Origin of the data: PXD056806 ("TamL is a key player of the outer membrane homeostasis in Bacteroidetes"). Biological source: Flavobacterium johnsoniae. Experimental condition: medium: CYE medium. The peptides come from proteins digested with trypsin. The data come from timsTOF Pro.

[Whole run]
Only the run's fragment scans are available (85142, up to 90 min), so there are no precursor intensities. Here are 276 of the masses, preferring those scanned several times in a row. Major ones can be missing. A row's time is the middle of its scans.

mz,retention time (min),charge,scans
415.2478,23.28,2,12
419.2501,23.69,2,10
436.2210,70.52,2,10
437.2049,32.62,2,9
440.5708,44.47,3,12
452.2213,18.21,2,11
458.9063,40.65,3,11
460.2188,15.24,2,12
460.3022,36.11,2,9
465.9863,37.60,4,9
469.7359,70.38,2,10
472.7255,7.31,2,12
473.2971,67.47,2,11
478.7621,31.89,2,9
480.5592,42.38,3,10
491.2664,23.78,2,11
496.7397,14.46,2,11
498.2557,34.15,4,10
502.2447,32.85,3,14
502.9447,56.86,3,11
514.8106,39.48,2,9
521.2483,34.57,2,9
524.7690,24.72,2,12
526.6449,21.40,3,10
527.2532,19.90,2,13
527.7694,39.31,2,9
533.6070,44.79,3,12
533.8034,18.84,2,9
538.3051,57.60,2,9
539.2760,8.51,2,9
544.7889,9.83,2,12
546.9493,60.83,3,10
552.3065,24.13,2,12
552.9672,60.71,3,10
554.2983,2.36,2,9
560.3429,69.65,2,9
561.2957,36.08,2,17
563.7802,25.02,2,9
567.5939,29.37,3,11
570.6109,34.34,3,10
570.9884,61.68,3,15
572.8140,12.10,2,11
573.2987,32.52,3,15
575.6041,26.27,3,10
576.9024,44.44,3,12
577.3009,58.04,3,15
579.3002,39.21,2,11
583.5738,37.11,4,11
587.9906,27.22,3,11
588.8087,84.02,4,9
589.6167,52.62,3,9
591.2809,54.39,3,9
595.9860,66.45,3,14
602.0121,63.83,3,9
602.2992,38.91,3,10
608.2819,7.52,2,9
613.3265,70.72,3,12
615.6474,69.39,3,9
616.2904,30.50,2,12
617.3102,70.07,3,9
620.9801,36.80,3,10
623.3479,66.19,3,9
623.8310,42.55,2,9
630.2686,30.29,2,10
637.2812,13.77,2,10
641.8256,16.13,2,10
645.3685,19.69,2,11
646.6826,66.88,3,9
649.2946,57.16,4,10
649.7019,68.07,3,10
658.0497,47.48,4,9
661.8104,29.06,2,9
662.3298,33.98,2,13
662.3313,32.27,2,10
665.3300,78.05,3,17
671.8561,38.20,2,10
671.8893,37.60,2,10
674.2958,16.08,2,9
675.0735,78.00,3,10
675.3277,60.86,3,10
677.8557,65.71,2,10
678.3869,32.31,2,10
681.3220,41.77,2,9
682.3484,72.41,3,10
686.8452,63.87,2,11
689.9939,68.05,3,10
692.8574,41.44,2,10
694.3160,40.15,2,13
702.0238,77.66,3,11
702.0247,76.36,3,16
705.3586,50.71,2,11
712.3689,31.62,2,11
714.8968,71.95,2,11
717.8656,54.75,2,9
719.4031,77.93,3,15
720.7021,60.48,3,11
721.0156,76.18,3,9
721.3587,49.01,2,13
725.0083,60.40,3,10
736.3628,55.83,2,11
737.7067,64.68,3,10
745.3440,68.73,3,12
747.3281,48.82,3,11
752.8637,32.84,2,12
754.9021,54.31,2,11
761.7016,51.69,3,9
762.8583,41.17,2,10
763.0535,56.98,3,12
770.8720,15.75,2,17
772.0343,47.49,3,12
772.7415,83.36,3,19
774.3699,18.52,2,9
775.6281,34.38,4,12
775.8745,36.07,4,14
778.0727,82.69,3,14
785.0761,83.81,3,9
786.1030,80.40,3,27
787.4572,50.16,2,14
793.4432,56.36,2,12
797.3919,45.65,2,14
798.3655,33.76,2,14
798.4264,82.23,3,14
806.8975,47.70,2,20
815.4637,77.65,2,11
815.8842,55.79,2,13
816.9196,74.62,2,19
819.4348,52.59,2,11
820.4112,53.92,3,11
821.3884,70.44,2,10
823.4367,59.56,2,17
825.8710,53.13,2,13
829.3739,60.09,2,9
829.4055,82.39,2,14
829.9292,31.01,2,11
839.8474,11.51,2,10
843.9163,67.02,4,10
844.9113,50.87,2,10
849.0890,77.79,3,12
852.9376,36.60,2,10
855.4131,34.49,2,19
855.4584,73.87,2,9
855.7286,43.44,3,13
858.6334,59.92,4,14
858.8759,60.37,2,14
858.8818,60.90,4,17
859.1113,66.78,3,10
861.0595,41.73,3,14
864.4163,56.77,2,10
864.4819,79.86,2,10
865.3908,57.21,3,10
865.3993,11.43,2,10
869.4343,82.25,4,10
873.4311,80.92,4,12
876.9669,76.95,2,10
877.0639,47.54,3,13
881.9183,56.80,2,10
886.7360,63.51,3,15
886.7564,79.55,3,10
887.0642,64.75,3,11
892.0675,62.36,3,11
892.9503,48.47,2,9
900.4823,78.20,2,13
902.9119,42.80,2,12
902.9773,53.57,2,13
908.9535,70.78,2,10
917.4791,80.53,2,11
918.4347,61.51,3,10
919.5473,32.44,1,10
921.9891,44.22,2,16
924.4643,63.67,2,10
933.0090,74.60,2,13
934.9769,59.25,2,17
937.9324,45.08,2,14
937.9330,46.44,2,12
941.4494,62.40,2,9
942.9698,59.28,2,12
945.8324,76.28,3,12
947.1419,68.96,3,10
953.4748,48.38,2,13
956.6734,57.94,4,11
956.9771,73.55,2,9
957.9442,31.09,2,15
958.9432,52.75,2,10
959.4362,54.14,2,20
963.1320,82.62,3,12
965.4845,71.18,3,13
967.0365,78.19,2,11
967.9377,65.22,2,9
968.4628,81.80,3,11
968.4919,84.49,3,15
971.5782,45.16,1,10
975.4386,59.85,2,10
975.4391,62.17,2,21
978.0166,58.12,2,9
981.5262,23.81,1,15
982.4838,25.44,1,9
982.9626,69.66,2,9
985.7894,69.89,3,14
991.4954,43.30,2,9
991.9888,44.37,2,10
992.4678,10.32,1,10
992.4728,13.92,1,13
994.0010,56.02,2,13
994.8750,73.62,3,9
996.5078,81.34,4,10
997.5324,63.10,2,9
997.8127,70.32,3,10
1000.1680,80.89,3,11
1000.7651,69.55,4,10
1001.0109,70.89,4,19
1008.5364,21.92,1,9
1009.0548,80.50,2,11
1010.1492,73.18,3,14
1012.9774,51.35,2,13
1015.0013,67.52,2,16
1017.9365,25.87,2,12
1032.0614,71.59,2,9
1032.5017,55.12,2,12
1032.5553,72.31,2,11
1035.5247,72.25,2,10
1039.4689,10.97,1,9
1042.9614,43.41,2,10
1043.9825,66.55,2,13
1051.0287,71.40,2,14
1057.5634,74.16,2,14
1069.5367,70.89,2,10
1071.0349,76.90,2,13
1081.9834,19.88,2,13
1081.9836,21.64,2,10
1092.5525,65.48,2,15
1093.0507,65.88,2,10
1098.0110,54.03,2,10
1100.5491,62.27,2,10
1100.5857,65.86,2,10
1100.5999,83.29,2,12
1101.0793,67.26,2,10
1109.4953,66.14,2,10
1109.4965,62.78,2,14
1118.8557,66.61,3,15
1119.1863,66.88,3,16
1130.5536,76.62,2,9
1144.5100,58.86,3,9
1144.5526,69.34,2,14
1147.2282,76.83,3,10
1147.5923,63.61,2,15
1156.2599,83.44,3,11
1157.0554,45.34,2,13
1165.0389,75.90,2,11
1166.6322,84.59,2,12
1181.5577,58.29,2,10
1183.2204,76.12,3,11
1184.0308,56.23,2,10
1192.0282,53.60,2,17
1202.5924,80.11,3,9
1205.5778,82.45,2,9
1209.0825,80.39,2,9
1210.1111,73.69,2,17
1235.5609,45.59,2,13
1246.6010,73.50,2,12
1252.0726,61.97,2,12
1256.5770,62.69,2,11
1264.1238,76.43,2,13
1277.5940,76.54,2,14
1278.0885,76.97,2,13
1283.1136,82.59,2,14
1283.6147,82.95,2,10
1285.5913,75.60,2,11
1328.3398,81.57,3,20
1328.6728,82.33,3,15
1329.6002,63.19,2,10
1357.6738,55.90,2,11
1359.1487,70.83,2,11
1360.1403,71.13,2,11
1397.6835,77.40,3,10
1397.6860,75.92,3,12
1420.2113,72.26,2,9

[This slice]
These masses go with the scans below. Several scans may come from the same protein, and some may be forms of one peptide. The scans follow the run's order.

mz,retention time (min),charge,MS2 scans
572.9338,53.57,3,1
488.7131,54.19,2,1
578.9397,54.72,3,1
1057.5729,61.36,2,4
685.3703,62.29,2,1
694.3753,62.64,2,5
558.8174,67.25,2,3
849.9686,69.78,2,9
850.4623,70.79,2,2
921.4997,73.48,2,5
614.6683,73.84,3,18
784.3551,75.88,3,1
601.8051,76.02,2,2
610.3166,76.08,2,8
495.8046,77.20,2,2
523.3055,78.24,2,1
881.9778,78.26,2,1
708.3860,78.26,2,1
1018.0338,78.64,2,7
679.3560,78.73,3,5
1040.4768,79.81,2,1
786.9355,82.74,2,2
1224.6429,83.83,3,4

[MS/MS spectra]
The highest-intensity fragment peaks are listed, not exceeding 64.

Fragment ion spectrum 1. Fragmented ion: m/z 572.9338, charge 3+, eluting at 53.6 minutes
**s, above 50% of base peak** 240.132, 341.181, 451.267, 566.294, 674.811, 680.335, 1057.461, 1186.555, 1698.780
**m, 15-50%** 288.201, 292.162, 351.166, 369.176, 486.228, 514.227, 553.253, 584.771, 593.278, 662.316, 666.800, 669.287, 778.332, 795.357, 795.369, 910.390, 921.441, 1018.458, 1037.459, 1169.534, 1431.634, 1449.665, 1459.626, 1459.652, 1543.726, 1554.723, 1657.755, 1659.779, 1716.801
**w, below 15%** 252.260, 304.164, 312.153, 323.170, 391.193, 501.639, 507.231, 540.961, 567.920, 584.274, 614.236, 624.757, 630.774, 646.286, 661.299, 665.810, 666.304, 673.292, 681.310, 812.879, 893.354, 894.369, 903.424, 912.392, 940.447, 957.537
Likeliest peptide: GN(-nh3)ITYKFDDNDYLR
Conf.: moderate
Protein: Outer membrane receptor proteins, mostly Fe transport (SAMN05444388_101690, A0A1M5H4G5), if the peptide is right
Annotation: 288.20 (y2); 451.27 (y3); 566.29 (y4); 680.34 (y5); 795.37 (y6); 910.39 (y7); 1057.46 (y8); 593.28 (y9^2+); 674.81 (y10^2+); 1449.67 (y11); 1659.78 (y13); 369.18 (b4); 1037.46 (b9); 778.33 (y6-NH3); 893.35 (y7-NH3); 584.27 (y9-H2O^2+); 584.77 (y9-NH3^2+); 665.81 (y10-H2O^2+); 666.30 (y10-NH3^2+); 351.17 (b4-H2O); 514.23 (b5-H2O); 624.76 (b11-H2O^2+); 240.13 (a3); 341.18 (a4)

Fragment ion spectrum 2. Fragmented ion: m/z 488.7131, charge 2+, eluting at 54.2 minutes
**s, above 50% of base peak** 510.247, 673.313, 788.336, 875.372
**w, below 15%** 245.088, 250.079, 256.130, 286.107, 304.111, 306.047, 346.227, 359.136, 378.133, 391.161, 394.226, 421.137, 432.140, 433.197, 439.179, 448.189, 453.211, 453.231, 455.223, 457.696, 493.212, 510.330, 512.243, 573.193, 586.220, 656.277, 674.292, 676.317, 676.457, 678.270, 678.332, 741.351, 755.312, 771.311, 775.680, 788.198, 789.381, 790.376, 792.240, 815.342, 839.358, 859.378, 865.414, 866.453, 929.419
Likeliest peptide: TSDYGMFR
Conf.: very high
Protein: Outer membrane receptor proteins, mostly Fe transport (SAMN05444388_101690, A0A1M5H4G5)
Annotation: 453.23 (y3); 510.25 (y4); 673.31 (y5); 788.34 (y6); 875.37 (y7); 304.11 (b3); 656.28 (y5-NH3); 771.31 (y6-NH3); 286.11 (b3-H2O)

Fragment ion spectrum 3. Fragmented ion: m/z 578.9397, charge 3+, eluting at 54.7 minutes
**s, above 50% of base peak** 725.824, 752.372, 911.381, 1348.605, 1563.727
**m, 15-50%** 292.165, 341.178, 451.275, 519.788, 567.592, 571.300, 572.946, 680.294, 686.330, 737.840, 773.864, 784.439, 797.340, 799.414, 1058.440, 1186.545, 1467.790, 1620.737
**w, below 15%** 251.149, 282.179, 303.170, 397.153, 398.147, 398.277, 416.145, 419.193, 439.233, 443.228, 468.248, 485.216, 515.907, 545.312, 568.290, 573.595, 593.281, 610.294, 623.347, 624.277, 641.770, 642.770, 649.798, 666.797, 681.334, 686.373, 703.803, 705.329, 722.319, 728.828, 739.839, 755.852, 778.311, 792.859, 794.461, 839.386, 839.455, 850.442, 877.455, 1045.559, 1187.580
Likeliest peptide: GNITYKFDDN(deam)DYLR
Conf.: high
Protein: Outer membrane receptor proteins, mostly Fe transport (SAMN05444388_101690, A0A1M5H4G5)
Annotation: 911.38 (y7); 1058.44 (y8); 1186.55 (y9); 725.82 (y11^2+); 1563.73 (y12); 839.39 (y13^2+); 642.77 (b11^2+); 666.80 (y10-NH3^2+); 773.86 (y12-NH3^2+); 439.23 (int YKF)

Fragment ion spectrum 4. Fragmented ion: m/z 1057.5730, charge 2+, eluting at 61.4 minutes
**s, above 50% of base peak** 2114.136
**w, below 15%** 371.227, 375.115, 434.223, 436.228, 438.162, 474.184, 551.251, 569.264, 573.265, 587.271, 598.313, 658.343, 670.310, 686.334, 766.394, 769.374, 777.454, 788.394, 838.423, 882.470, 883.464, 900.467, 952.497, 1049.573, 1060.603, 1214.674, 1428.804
Likeliest peptide: VLDDSGVTIPGANVTLKETGK
Conf.: high
Protein: Outer membrane receptor proteins, mostly Fe transport (SAMN05444388_101690, A0A1M5H4G5)
Annotation: 434.22 (y4); 1060.60 (y10); 1214.67 (y12); 1428.80 (y14); 587.27 (b6); 686.33 (b7); 900.47 (b9); 769.37 (b8-H2O); 658.34 (a7); 2114.14 (p)

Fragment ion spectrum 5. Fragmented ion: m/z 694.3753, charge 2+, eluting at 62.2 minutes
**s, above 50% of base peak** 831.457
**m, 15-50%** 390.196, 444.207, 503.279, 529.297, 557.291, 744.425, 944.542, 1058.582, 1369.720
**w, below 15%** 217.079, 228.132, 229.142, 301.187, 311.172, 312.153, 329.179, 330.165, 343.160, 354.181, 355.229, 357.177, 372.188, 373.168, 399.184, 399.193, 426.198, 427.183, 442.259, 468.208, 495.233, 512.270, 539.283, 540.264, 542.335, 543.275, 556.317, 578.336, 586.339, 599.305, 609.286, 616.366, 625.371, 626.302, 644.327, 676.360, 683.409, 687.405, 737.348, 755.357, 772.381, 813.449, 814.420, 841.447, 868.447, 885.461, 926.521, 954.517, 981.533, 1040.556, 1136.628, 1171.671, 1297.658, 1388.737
Likeliest peptide: TDLNLSGALIQDK
Conf.: very high
Protein: Outer membrane receptor proteins, mostly Fe transport (SAMN05444388_101690, A0A1M5H4G5)
Annotation: 390.20 (y3); 503.28 (y4); 616.37 (y5); 687.41 (y6); 744.43 (y7); 831.46 (y8); 944.54 (y9); 1058.58 (y10); 1171.67 (y11); 586.34 (y11^2+); 217.08 (b2); 330.17 (b3); 444.21 (b4); 557.29 (b5); 644.33 (b6); 772.38 (b8); 885.46 (b9); 372.19 (y3-H2O); 373.17 (y3-NH3); 813.45 (y8-H2O); 814.42 (y8-NH3); 926.52 (y9-H2O); 1040.56 (y10-H2O); 312.15 (b3-H2O); 426.20 (b4-H2O); 427.18 (b4-NH3); 539.28 (b5-H2O); 540.26 (b5-NH3); 626.30 (b6-H2O); 755.36 (b8-NH3); 868.45 (b9-NH3); 981.53 (b10-NH3); 529.30 (a5); 228.13 (int LN); 329.18 (int LSGA); 343.16 (int DLN); 357.18 (int IQD)

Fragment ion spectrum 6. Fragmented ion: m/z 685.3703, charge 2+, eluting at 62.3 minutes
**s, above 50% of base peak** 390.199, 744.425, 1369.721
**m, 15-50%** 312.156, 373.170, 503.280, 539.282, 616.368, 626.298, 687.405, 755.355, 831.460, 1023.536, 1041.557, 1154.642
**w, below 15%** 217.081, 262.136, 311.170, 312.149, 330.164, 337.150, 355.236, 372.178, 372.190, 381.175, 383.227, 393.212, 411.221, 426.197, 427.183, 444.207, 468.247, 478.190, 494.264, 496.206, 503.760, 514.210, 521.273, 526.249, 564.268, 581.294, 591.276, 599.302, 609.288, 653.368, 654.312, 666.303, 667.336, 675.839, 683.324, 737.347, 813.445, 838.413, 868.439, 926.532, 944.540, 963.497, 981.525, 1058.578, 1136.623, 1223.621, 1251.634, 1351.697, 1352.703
Compared with scan 5, this peptide measures about 18.01 Da lighter. Shared peaks include that scan's y3, y4, y5, y6, y7, y8, y9 and y10. Moved by the same mass: that scan's b3 to 312.16, b4 to 426.20, b5 to 539.28.
Likeliest peptide: T(-h2o)DLNLSGALIQDK
Conf.: low
Competing matches: TD(-h2o)LNLSGALIQDK - very low
Too few site-determining ions to place the modification firmly.
Protein: Outer membrane receptor proteins, mostly Fe transport (SAMN05444388_101690, A0A1M5H4G5), if the peptide is right
Annotation (first sequence): 262.14 (y2); 390.20 (y3); 503.28 (y4); 616.37 (y5); 687.41 (y6); 744.43 (y7); 831.46 (y8); 944.54 (y9); 1058.58 (y10); 312.16 (b3); 426.20 (b4); 539.28 (b5); 683.32 (b7); 1223.62 (b12); 372.19 (y3-H2O); 373.17 (y3-NH3); 813.45 (y8-H2O); 926.53 (y9-H2O); 1041.56 (y10-NH3); 1154.64 (y11-NH3); 521.27 (b5-H2O); 609.29 (b6-NH3); 666.30 (b7-NH3); 737.35 (b8-NH3); 963.50 (b10-NH3); 355.24 (int LIQ)

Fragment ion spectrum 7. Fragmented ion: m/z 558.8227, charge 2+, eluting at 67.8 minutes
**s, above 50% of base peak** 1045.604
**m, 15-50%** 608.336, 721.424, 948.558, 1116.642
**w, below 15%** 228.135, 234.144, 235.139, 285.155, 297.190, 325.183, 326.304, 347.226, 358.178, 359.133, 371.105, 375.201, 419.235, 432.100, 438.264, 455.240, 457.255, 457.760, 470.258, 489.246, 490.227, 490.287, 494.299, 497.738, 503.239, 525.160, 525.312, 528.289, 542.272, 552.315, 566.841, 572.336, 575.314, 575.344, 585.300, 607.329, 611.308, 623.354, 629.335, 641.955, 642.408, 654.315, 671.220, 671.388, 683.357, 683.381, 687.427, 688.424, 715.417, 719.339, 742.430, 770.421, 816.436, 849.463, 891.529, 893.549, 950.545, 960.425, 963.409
Likeliest peptide: APGGIINFISK
Conf.: very high
Protein: Outer membrane receptor proteins, mostly Fe transport (SAMN05444388_101690, A0A1M5H4G5)
Annotation: 234.14 (y2); 347.23 (y3); 494.30 (y4); 608.34 (y5); 721.42 (y6); 891.53 (y8); 948.56 (y9); 1045.60 (y10); 623.35 (b7); 770.42 (b8); 742.43 (a8); 1116.64 (p); 228.14 (int IN); 375.20 (int INF); 552.32 (int PGGIIN)

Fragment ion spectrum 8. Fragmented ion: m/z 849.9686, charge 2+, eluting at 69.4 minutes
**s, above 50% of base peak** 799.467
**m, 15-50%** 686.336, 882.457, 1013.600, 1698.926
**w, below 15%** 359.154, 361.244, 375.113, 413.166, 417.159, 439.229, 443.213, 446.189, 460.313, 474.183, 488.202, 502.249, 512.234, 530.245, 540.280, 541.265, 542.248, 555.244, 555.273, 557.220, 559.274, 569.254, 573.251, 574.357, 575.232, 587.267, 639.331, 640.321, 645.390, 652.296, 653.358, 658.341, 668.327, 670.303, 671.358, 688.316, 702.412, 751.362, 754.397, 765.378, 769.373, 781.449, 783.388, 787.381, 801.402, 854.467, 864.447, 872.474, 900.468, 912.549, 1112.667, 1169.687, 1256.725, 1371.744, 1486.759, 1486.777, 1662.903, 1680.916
Compared with scan 4, this peptide measures about 415.21 Da lighter. Recurring here: scan 4's b6, b7 and b9. Moved by the same mass: that scan's y10 to 645.39 (y6 here), y12 to 799.47 (y8 here), y14 to 1013.60 (y10 here).
Likeliest peptide: VLDDSGVTIPGANVTLK
Conf.: very high
Protein: Outer membrane receptor proteins, mostly Fe transport (SAMN05444388_101690, A0A1M5H4G5)
Annotation: 361.24 (y3); 460.31 (y4); 574.36 (y5); 645.39 (y6); 702.41 (y7); 799.47 (y8); 912.55 (y9); 1013.60 (y10); 1112.67 (y11); 1169.69 (y12); 1256.73 (y13); 1371.74 (y14); 1486.78 (y15); 443.21 (b4); 530.25 (b5); 587.27 (b6); 686.34 (b7); 787.38 (b8); 900.47 (b9); 781.45 (y8-H2O); 512.23 (b5-H2O); 569.25 (b6-H2O); 668.33 (b7-H2O); 769.37 (b8-H2O); 882.46 (b9-H2O); 502.25 (a5); 559.27 (a6); 658.34 (a7); 872.47 (a9); 1698.93 (p); 359.15 (int DSGV); 375.11 (int DDSG); 439.23 (int PGANV); 540.28 (int PGANVT)

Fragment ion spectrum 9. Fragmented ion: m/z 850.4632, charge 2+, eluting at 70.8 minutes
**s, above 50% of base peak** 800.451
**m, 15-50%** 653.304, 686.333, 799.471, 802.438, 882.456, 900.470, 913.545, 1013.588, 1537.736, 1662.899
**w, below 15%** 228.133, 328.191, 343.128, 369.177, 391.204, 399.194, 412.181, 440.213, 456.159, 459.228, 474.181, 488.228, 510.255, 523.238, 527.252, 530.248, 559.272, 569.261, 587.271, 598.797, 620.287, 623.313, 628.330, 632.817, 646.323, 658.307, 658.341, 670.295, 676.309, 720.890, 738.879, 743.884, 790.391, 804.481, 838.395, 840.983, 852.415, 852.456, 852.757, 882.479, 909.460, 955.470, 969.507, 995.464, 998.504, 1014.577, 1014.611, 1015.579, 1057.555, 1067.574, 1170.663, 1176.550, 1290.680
Likeliest peptide: VLDDSGVTIPGAN(deam)VTLK
Conf.: very low
Protein: Outer membrane receptor proteins, mostly Fe transport (SAMN05444388_101690, A0A1M5H4G5), if the peptide is right
Annotation: 800.45 (y8); 913.55 (y9); 1014.58 (y10); 1170.66 (y12); 328.19 (b3); 530.25 (b5); 587.27 (b6); 686.33 (b7); 900.47 (b9); 569.26 (b6-H2O); 882.46 (b9-H2O); 559.27 (a6); 658.34 (a7); 440.21 (int PGAN(deam)V)

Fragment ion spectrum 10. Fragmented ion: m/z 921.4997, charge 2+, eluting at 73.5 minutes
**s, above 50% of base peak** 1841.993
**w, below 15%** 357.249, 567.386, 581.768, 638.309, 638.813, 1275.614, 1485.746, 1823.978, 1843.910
Likeliest peptide: HLDDRNTFYLPIPLK
Conf.: low
Protein: Outer membrane receptor proteins, mostly Fe transport (SAMN05444388_101690, A0A1M5H4G5), if the peptide is right
Annotation: 357.25 (y3); 567.39 (y5); 581.77 (b9^2+); 1275.61 (b10); 638.31 (b10^2+); 1485.75 (b12); 1841.99 (p); 638.81 (b10^2+ 13C)

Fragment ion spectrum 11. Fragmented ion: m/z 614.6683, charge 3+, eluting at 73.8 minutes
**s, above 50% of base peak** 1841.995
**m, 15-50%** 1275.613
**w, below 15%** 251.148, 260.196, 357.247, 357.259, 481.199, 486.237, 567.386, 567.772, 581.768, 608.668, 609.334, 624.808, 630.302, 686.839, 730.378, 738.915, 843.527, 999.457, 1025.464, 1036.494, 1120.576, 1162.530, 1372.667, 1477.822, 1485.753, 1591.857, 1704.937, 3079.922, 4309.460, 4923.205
Likeliest peptide: HLDDRNTFYLPIPLK
Conf.: very high
Protein: Outer membrane receptor proteins, mostly Fe transport (SAMN05444388_101690, A0A1M5H4G5)
Annotation: 260.20 (y2); 357.25 (y3); 567.39 (y5); 843.53 (y7); 738.92 (y12^2+); 1591.86 (y13); 1704.94 (y14); 251.15 (b2); 481.20 (b4); 999.46 (b8); 1162.53 (b9); 581.77 (b9^2+); 1275.61 (b10); 1372.67 (b11); 686.84 (b11^2+); 1485.75 (b12); 608.67 (p-H2O^3+); 1842.00 (p)

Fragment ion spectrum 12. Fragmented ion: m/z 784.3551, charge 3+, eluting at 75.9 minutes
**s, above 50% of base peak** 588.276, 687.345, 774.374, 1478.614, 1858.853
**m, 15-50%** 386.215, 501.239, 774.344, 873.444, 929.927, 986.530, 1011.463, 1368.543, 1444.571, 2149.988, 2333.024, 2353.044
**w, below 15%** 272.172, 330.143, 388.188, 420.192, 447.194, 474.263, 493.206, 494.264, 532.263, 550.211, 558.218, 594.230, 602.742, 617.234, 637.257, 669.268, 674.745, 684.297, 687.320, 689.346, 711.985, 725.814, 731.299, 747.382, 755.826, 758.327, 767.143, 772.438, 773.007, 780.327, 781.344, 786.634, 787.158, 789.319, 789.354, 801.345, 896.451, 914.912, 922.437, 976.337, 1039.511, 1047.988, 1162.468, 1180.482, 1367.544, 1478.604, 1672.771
Likeliest peptide: unknown

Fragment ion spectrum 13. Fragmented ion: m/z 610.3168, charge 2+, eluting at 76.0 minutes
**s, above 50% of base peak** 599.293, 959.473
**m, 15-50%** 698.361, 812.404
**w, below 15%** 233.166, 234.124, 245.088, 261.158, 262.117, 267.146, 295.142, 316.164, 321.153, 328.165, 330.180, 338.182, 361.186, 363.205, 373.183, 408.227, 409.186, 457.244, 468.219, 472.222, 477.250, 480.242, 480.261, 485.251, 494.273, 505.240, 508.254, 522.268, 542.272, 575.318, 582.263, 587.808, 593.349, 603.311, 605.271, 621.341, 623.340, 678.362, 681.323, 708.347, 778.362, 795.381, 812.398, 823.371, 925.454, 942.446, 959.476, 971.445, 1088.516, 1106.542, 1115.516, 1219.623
Likeliest peptide: LFFNVGGFYR
Conf.: very high
Protein: Outer membrane receptor proteins, mostly Fe transport (SAMN05444388_101690, A0A1M5H4G5)
Annotation: 338.18 (y2); 485.25 (y3); 542.27 (y4); 599.29 (y5); 698.36 (y6); 812.40 (y7); 959.47 (y8); 480.24 (y8^2+); 1106.54 (y9); 261.16 (b2); 408.23 (b3); 522.27 (b4); 621.34 (b5); 678.36 (b6); 321.15 (y2-NH3); 468.22 (y3-NH3); 582.26 (y5-NH3); 795.38 (y7-NH3); 942.45 (y8-NH3); 505.24 (b4-NH3); 233.17 (a2); 494.27 (a4); 1219.62 (p); 234.12 (int FN-CO); 262.12 (int FN); 295.14 (int FF); 361.19 (int FNV); 409.19 (int FFN); 508.25 (int FFNV)

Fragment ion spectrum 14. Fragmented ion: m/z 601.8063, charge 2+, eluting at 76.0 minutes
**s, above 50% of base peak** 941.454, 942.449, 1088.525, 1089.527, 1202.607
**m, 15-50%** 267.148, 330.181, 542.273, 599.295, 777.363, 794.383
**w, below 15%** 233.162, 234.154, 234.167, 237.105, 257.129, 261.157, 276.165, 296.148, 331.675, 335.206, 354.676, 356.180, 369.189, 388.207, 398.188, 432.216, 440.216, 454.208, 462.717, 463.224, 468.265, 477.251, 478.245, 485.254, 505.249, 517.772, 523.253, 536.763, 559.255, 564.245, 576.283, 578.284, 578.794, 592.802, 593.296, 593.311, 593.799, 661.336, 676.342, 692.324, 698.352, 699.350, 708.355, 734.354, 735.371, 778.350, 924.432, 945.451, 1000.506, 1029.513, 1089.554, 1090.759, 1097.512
Compared with scan 13, this peptide measures about 17.02 Da lighter. Recurring here: that scan's b2, y3, y4, y5 and y6. Shifted by that mass: that scan's b4 to 505.25, b6 to 661.34, y8 to 942.45, y9 to 1089.53.
Likeliest peptide: LFFN(-nh3)VGGFYR
Conf.: moderate
Protein: Outer membrane receptor proteins, mostly Fe transport (SAMN05444388_101690, A0A1M5H4G5), if the peptide is right
Annotation: 485.25 (y3); 542.27 (y4); 599.30 (y5); 698.35 (y6); 398.19 (y7^2+); 942.45 (y8); 1089.53 (y9); 261.16 (b2); 505.25 (b4); 661.34 (b6); 778.35 (y7-NH3); 233.16 (a2); 477.25 (a4); 592.80 (p-H2O^2+); 593.30 (p-NH3^2+); 1202.61 (p)

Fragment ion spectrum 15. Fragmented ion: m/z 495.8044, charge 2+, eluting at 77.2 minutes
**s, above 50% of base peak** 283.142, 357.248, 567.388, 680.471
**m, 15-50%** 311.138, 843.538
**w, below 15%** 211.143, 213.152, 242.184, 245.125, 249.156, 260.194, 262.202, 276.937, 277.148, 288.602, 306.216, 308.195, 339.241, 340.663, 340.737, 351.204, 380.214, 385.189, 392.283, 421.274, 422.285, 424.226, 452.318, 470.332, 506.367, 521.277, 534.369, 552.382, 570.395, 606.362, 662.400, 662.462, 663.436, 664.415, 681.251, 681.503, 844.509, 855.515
Relative to scan 11, this peptide measures about 851.39 Da lighter. Shared peaks include that scan's y2, y3, y5 and y7. Shifted by that mass: that scan's b9 to 311.14 (b2 here), b10 to 424.23 (b3 here), b11 to 521.28 (b4 here).
Likeliest peptide: FYLPIPLK
Conf.: very high
Protein: Outer membrane receptor proteins, mostly Fe transport (SAMN05444388_101690, A0A1M5H4G5)
Annotation: 260.19 (y2); 357.25 (y3); 470.33 (y4); 567.39 (y5); 680.47 (y6); 340.74 (y6^2+); 843.54 (y7); 311.14 (b2); 424.23 (b3); 521.28 (b4); 844.51 (b7); 339.24 (y3-H2O); 663.44 (y6-NH3); 283.14 (a2); 211.14 (int LP); 308.20 (int PIP)

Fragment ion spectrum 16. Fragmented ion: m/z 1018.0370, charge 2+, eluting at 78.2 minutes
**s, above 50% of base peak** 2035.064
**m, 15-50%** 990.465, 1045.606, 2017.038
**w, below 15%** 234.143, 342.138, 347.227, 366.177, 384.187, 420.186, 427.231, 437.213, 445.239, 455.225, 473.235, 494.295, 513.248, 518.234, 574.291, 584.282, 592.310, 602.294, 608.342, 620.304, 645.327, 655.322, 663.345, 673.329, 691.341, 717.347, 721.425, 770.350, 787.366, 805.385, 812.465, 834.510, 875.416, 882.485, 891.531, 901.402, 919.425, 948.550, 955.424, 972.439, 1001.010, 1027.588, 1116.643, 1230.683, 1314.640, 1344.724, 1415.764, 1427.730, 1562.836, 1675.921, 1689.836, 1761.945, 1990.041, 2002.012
Relative to scan 7, the neutral mass is about 918.43 Da heavier. The peaks in common include scan 7's y2, y3, y4, y5, y6, y8, y9 and y10.
Likeliest peptide: GGSASIFANNAPGGIINFISK
Conf.: very high
Protein: Outer membrane receptor proteins, mostly Fe transport (SAMN05444388_101690, A0A1M5H4G5)
Annotation: 234.14 (y2); 347.23 (y3); 494.30 (y4); 608.34 (y5); 721.43 (y6); 834.51 (y7); 891.53 (y8); 948.55 (y9); 1045.61 (y10); 1116.64 (y11); 1230.68 (y12); 1344.72 (y13); 1415.76 (y14); 1562.84 (y15); 1675.92 (y16); 473.24 (b6); 620.30 (b7); 691.34 (b8); 805.39 (b9); 919.43 (b10); 990.47 (b11); 1314.64 (b15); 1427.73 (b16); 1027.59 (y10-H2O); 342.14 (b5-H2O); 455.23 (b6-H2O); 602.29 (b7-H2O); 673.33 (b8-H2O); 787.37 (b9-H2O); 445.24 (a6); 592.31 (a7); 663.35 (a8); 2035.06 (p)

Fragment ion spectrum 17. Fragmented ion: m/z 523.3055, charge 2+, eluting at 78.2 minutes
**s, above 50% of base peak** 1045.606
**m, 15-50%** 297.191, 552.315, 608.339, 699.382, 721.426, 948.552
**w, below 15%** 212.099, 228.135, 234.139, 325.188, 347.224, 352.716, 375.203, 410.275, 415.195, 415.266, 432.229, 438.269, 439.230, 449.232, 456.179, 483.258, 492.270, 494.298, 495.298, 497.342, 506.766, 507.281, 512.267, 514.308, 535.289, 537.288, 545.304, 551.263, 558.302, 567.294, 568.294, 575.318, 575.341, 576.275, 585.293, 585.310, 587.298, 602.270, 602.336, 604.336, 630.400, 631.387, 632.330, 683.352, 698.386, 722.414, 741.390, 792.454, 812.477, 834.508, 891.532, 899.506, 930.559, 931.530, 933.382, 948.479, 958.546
Compared with scan 7, this peptide measures about 71.03 Da lighter. Recurring here: scan 7's y3, y4, y5, y6, y8 and y9. Shifted by that mass: that scan's b7 to 552.32 (b6 here), b8 to 699.38 (b7 here).
Likeliest peptide: PGGIINFISK
Conf.: very high
Protein: Outer membrane receptor proteins, mostly Fe transport (SAMN05444388_101690, A0A1M5H4G5)
Annotation: 347.22 (y3); 494.30 (y4); 608.34 (y5); 721.43 (y6); 834.51 (y7); 891.53 (y8); 948.55 (y9); 212.10 (b3); 325.19 (b4); 438.27 (b5); 552.32 (b6); 699.38 (b7); 812.48 (b8); 899.51 (b9); 931.53 (y9-NH3); 535.29 (b6-NH3); 297.19 (a4); 410.28 (a5); 514.31 (p-H2O^2+); 1045.61 (p); 228.14 (int IN); 375.20 (int INF)

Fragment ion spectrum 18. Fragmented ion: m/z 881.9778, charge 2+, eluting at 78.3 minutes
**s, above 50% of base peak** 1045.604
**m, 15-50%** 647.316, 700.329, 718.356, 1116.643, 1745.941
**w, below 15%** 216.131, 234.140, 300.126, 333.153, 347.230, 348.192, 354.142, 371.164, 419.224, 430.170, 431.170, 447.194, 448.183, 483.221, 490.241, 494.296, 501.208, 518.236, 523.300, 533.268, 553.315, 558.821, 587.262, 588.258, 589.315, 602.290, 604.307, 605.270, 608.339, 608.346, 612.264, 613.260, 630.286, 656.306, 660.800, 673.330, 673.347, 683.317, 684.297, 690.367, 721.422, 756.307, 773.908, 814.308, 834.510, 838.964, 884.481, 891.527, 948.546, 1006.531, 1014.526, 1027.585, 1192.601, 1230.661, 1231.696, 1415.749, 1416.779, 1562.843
Compared with scan 16, the neutral mass is about 272.12 Da lighter. Shared peaks include scan 16's y7, y8, y9, y10, y11, y12, y14 and y15. Moved by the same mass: scan 16's b7 to 348.19 (b3 here), b8 to 419.22 (b4 here), b9 to 533.27 (b5 here), b10 to 647.32 (b6 here), b11 to 718.36 (b7 here).
Likeliest peptide: SIFANNAPGGIINFISK
Conf.: very high
Protein: Outer membrane receptor proteins, mostly Fe transport (SAMN05444388_101690, A0A1M5H4G5)
Annotation: 234.14 (y2); 347.23 (y3); 494.30 (y4); 608.34 (y5); 721.42 (y6); 834.51 (y7); 891.53 (y8); 948.55 (y9); 1045.60 (y10); 523.30 (y10^2+); 1116.64 (y11); 558.82 (y11^2+); 1230.66 (y12); 1415.75 (y14); 1562.84 (y15); 348.19 (b3); 419.22 (b4); 533.27 (b5); 647.32 (b6); 718.36 (b7); 216.13 (y2-H2O); 1027.59 (y10-H2O); 630.29 (b6-NH3); 700.33 (b7-H2O); 333.15 (int FAN); 371.16 (int ANNA); 447.19 (int FANN)

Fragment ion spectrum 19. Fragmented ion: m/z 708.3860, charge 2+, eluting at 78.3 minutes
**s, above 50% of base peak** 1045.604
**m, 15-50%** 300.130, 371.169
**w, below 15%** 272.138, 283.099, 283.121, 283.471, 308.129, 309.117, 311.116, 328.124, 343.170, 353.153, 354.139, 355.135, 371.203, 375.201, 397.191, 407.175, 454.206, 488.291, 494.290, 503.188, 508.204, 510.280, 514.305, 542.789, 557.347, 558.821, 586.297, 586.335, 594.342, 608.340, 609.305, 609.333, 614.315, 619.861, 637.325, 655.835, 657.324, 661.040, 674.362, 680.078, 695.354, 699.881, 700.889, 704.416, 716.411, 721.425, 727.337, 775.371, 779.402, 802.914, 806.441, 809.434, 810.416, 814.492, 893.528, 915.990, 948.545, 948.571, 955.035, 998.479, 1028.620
Compared with scan 7, this peptide measures about 299.13 Da heavier. Shared peaks include scan 7's y4, y5, y6, y9 and y10.
Likeliest peptide: ANNAPGGIINFISK
Conf.: high
Protein: Outer membrane receptor proteins, mostly Fe transport (SAMN05444388_101690, A0A1M5H4G5)
Annotation: 494.29 (y4); 608.34 (y5); 721.43 (y6); 948.55 (y9); 1045.60 (y10); 558.82 (y11^2+); 300.13 (b3); 371.17 (b4); 695.35 (b8); 514.31 (y10-H2O^2+); 283.10 (b3-NH3); 353.15 (b4-H2O); 354.14 (b4-NH3); 272.14 (a3); 343.17 (a4); 699.88 (p-NH3^2+); 375.20 (int INF); 488.29 (int IINF)

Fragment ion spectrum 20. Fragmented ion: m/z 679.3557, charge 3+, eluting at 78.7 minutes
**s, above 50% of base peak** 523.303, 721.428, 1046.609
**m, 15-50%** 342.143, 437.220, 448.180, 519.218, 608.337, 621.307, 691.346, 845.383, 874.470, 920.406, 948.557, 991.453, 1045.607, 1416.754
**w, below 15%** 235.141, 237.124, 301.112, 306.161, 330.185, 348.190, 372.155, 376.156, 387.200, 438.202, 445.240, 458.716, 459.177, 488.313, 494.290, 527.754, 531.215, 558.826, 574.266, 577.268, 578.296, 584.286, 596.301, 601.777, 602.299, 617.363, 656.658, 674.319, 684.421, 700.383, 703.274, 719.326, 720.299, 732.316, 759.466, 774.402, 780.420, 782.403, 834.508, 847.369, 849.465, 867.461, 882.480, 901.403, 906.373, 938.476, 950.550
Compared with scan 16, the neutral mass is about 0.99 Da heavier. Recurring here: scan 16's b8, y4, y5, y6, y7, y9 and y10. Moved by the same mass: that scan's b10 to 920.41, b11 to 991.45, y14 to 1416.75.
Likeliest peptide: GGSASIFANN(deam)APGGIINFISK
Conf.: moderate
Competing matches: GGSASIFAN(deam)NAPGGIINFISK - very low
Too few site-determining ions to place the modification firmly.
Protein: Outer membrane receptor proteins, mostly Fe transport (SAMN05444388_101690, A0A1M5H4G5)
Annotation (first sequence): 494.29 (y4); 608.34 (y5); 721.43 (y6); 834.51 (y7); 948.56 (y9); 1045.61 (y10); 523.30 (y10^2+); 558.83 (y11^2+); 1416.75 (y14); 782.40 (y15^2+); 882.48 (y17^2+); 691.35 (b8); 920.41 (b10); 991.45 (b11); 342.14 (b5-H2O); 602.30 (b7-H2O); 348.19 (int SIF); 372.16 (int ANN(deam)A)

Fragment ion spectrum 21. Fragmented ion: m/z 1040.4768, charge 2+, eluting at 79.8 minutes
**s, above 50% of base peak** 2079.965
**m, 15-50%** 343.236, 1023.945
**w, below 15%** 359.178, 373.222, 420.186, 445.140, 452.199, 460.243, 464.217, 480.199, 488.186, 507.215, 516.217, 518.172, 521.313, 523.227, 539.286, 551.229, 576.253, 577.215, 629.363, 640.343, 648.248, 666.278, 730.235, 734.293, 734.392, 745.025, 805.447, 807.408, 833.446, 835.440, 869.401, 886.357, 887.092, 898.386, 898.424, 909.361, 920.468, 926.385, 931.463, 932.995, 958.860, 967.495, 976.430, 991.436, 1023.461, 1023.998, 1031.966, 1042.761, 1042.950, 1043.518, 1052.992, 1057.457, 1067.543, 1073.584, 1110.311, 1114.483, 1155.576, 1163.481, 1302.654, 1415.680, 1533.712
Likeliest peptide: MSNFANNFSFSFDLDPVK
Conf.: high
Protein: Outer membrane receptor proteins, mostly Fe transport (SAMN05444388_101690, A0A1M5H4G5)
Annotation: 343.24 (y3); 833.45 (y7); 920.47 (y8); 1067.54 (y9); 1415.68 (y12); 480.20 (b4); 551.23 (b5); 926.39 (b8); 648.25 (b6-NH3); 909.36 (b8-NH3); 452.20 (a4); 898.39 (a8); 1031.97 (p-NH3^2+); 2079.97 (p)

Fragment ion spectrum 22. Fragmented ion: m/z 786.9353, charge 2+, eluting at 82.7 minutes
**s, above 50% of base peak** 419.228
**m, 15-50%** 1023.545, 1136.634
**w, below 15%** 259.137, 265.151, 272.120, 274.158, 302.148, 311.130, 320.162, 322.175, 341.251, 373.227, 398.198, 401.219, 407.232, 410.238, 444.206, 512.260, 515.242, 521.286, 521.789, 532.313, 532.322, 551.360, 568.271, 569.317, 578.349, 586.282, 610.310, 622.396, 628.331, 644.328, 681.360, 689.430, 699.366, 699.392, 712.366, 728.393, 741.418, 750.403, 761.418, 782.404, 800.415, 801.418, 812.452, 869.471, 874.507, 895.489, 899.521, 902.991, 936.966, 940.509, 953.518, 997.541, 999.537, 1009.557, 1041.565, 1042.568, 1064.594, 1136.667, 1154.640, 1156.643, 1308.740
Likeliest peptide: APSSTAALLQTIPGFV
Conf.: very high
Protein: Outer membrane receptor proteins, mostly Fe transport (SAMN05444388_101690, A0A1M5H4G5)
Annotation: 265.15 (y2); 322.18 (y3); 419.23 (y4); 532.31 (y5); 761.42 (y7); 874.51 (y8); 444.21 (b5); 515.24 (b6); 586.28 (b7); 699.37 (b8); 812.45 (b9); 940.51 (b10); 1041.57 (b11); 1154.64 (b12); 401.22 (y4-H2O); 568.27 (b7-H2O); 681.36 (b8-H2O); 1023.55 (b11-H2O); 1136.63 (b12-H2O); 302.15 (int PGF)

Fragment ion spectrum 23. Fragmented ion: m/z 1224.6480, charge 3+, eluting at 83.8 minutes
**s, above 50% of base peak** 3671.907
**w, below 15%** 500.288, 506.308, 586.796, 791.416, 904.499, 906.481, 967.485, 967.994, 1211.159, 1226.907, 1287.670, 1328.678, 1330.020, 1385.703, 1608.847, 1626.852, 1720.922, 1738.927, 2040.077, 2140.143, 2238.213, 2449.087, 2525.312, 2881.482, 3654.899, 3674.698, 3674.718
Likeliest peptide: AIEDRAPSSTAALLQTIPGFVVEASGGEIGNNLFAR
Conf.: low
Protein: Outer membrane receptor proteins, mostly Fe transport (SAMN05444388_101690, A0A1M5H4G5), if the peptide is right
Annotation: 506.31 (y4); 791.42 (y7); 904.50 (y8); 967.49 (y19^2+); 1738.93 (b17); 2040.08 (b20); 2238.21 (b22); 2525.31 (b25); 2881.48 (b29); 1720.92 (b17-H2O); 3671.91 (p); 500.29 (int PGFVV); 967.99 (y19^2+ 13C)

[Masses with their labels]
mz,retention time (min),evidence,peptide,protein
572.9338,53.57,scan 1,GN(-nh3)ITYKFDDNDYLR (uncertain),"Outer membrane receptor proteins, mostly Fe transport (A0A1M5H4G5), if the peptide is right"
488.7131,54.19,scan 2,TSDYGMFR,"Outer membrane receptor proteins, mostly Fe transport (A0A1M5H4G5)"
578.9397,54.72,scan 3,GNITYKFDDN(deam)DYLR,"Outer membrane receptor proteins, mostly Fe transport (A0A1M5H4G5)"
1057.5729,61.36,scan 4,VLDDSGVTIPGANVTLKETGK,"Outer membrane receptor proteins, mostly Fe transport (A0A1M5H4G5)"
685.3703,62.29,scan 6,T(-h2o)DLNLSGALIQDK (uncertain),"Outer membrane receptor proteins, mostly Fe transport (A0A1M5H4G5), if the peptide is right"
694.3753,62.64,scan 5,TDLNLSGALIQDK,"Outer membrane receptor proteins, mostly Fe transport (A0A1M5H4G5)"
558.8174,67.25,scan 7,APGGIINFISK,"Outer membrane receptor proteins, mostly Fe transport (A0A1M5H4G5)"
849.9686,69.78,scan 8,VLDDSGVTIPGANVTLK,"Outer membrane receptor proteins, mostly Fe transport (A0A1M5H4G5)"
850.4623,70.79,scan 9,VLDDSGVTIPGAN(deam)VTLK (only a guess),"Outer membrane receptor proteins, mostly Fe transport (A0A1M5H4G5), if the peptide is right"
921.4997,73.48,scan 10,HLDDRNTFYLPIPLK (uncertain),"Outer membrane receptor proteins, mostly Fe transport (A0A1M5H4G5), if the peptide is right"
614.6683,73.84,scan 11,HLDDRNTFYLPIPLK,"Outer membrane receptor proteins, mostly Fe transport (A0A1M5H4G5)"
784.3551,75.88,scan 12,not assigned,-
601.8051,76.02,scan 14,LFFN(-nh3)VGGFYR (uncertain),"Outer membrane receptor proteins, mostly Fe transport (A0A1M5H4G5), if the peptide is right"
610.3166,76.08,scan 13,LFFNVGGFYR,"Outer membrane receptor proteins, mostly Fe transport (A0A1M5H4G5)"
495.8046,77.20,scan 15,FYLPIPLK,"Outer membrane receptor proteins, mostly Fe transport (A0A1M5H4G5)"
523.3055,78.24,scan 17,PGGIINFISK,"Outer membrane receptor proteins, mostly Fe transport (A0A1M5H4G5)"
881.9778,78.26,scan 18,SIFANNAPGGIINFISK,"Outer membrane receptor proteins, mostly Fe transport (A0A1M5H4G5)"
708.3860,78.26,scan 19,ANNAPGGIINFISK,"Outer membrane receptor proteins, mostly Fe transport (A0A1M5H4G5)"
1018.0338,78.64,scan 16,GGSASIFANNAPGGIINFISK,"Outer membrane receptor proteins, mostly Fe transport (A0A1M5H4G5)"
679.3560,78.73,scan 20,GGSASIFANN(deam)APGGIINFISK (site uncertain),"Outer membrane receptor proteins, mostly Fe transport (A0A1M5H4G5)"
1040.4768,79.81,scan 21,MSNFANNFSFSFDLDPVK,"Outer membrane receptor proteins, mostly Fe transport (A0A1M5H4G5)"
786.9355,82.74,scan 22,APSSTAALLQTIPGFV,"Outer membrane receptor proteins, mostly Fe transport (A0A1M5H4G5)"
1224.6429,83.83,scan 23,AIEDRAPSSTAALLQTIPGFVVEASGGEIGNNLFAR (uncertain),"Outer membrane receptor proteins, mostly Fe transport (A0A1M5H4G5), if the peptide is right"

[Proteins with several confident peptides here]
- Scans 2, 3, 4, 5, 7, 8, 11, 13, 15, 16, 17, 18, 19, 20, 21 and 22: 15 peptides of Outer membrane receptor proteins, mostly Fe transport (SAMN05444388_101690, A0A1M5H4G5). These scans cover residues 36-56, 146-161, 225-245, 259-289, 309-322, 327-341 and 476-493 of its 879 residues. Scans 1, 6, 9, 10, 14 and 23 may belong here too.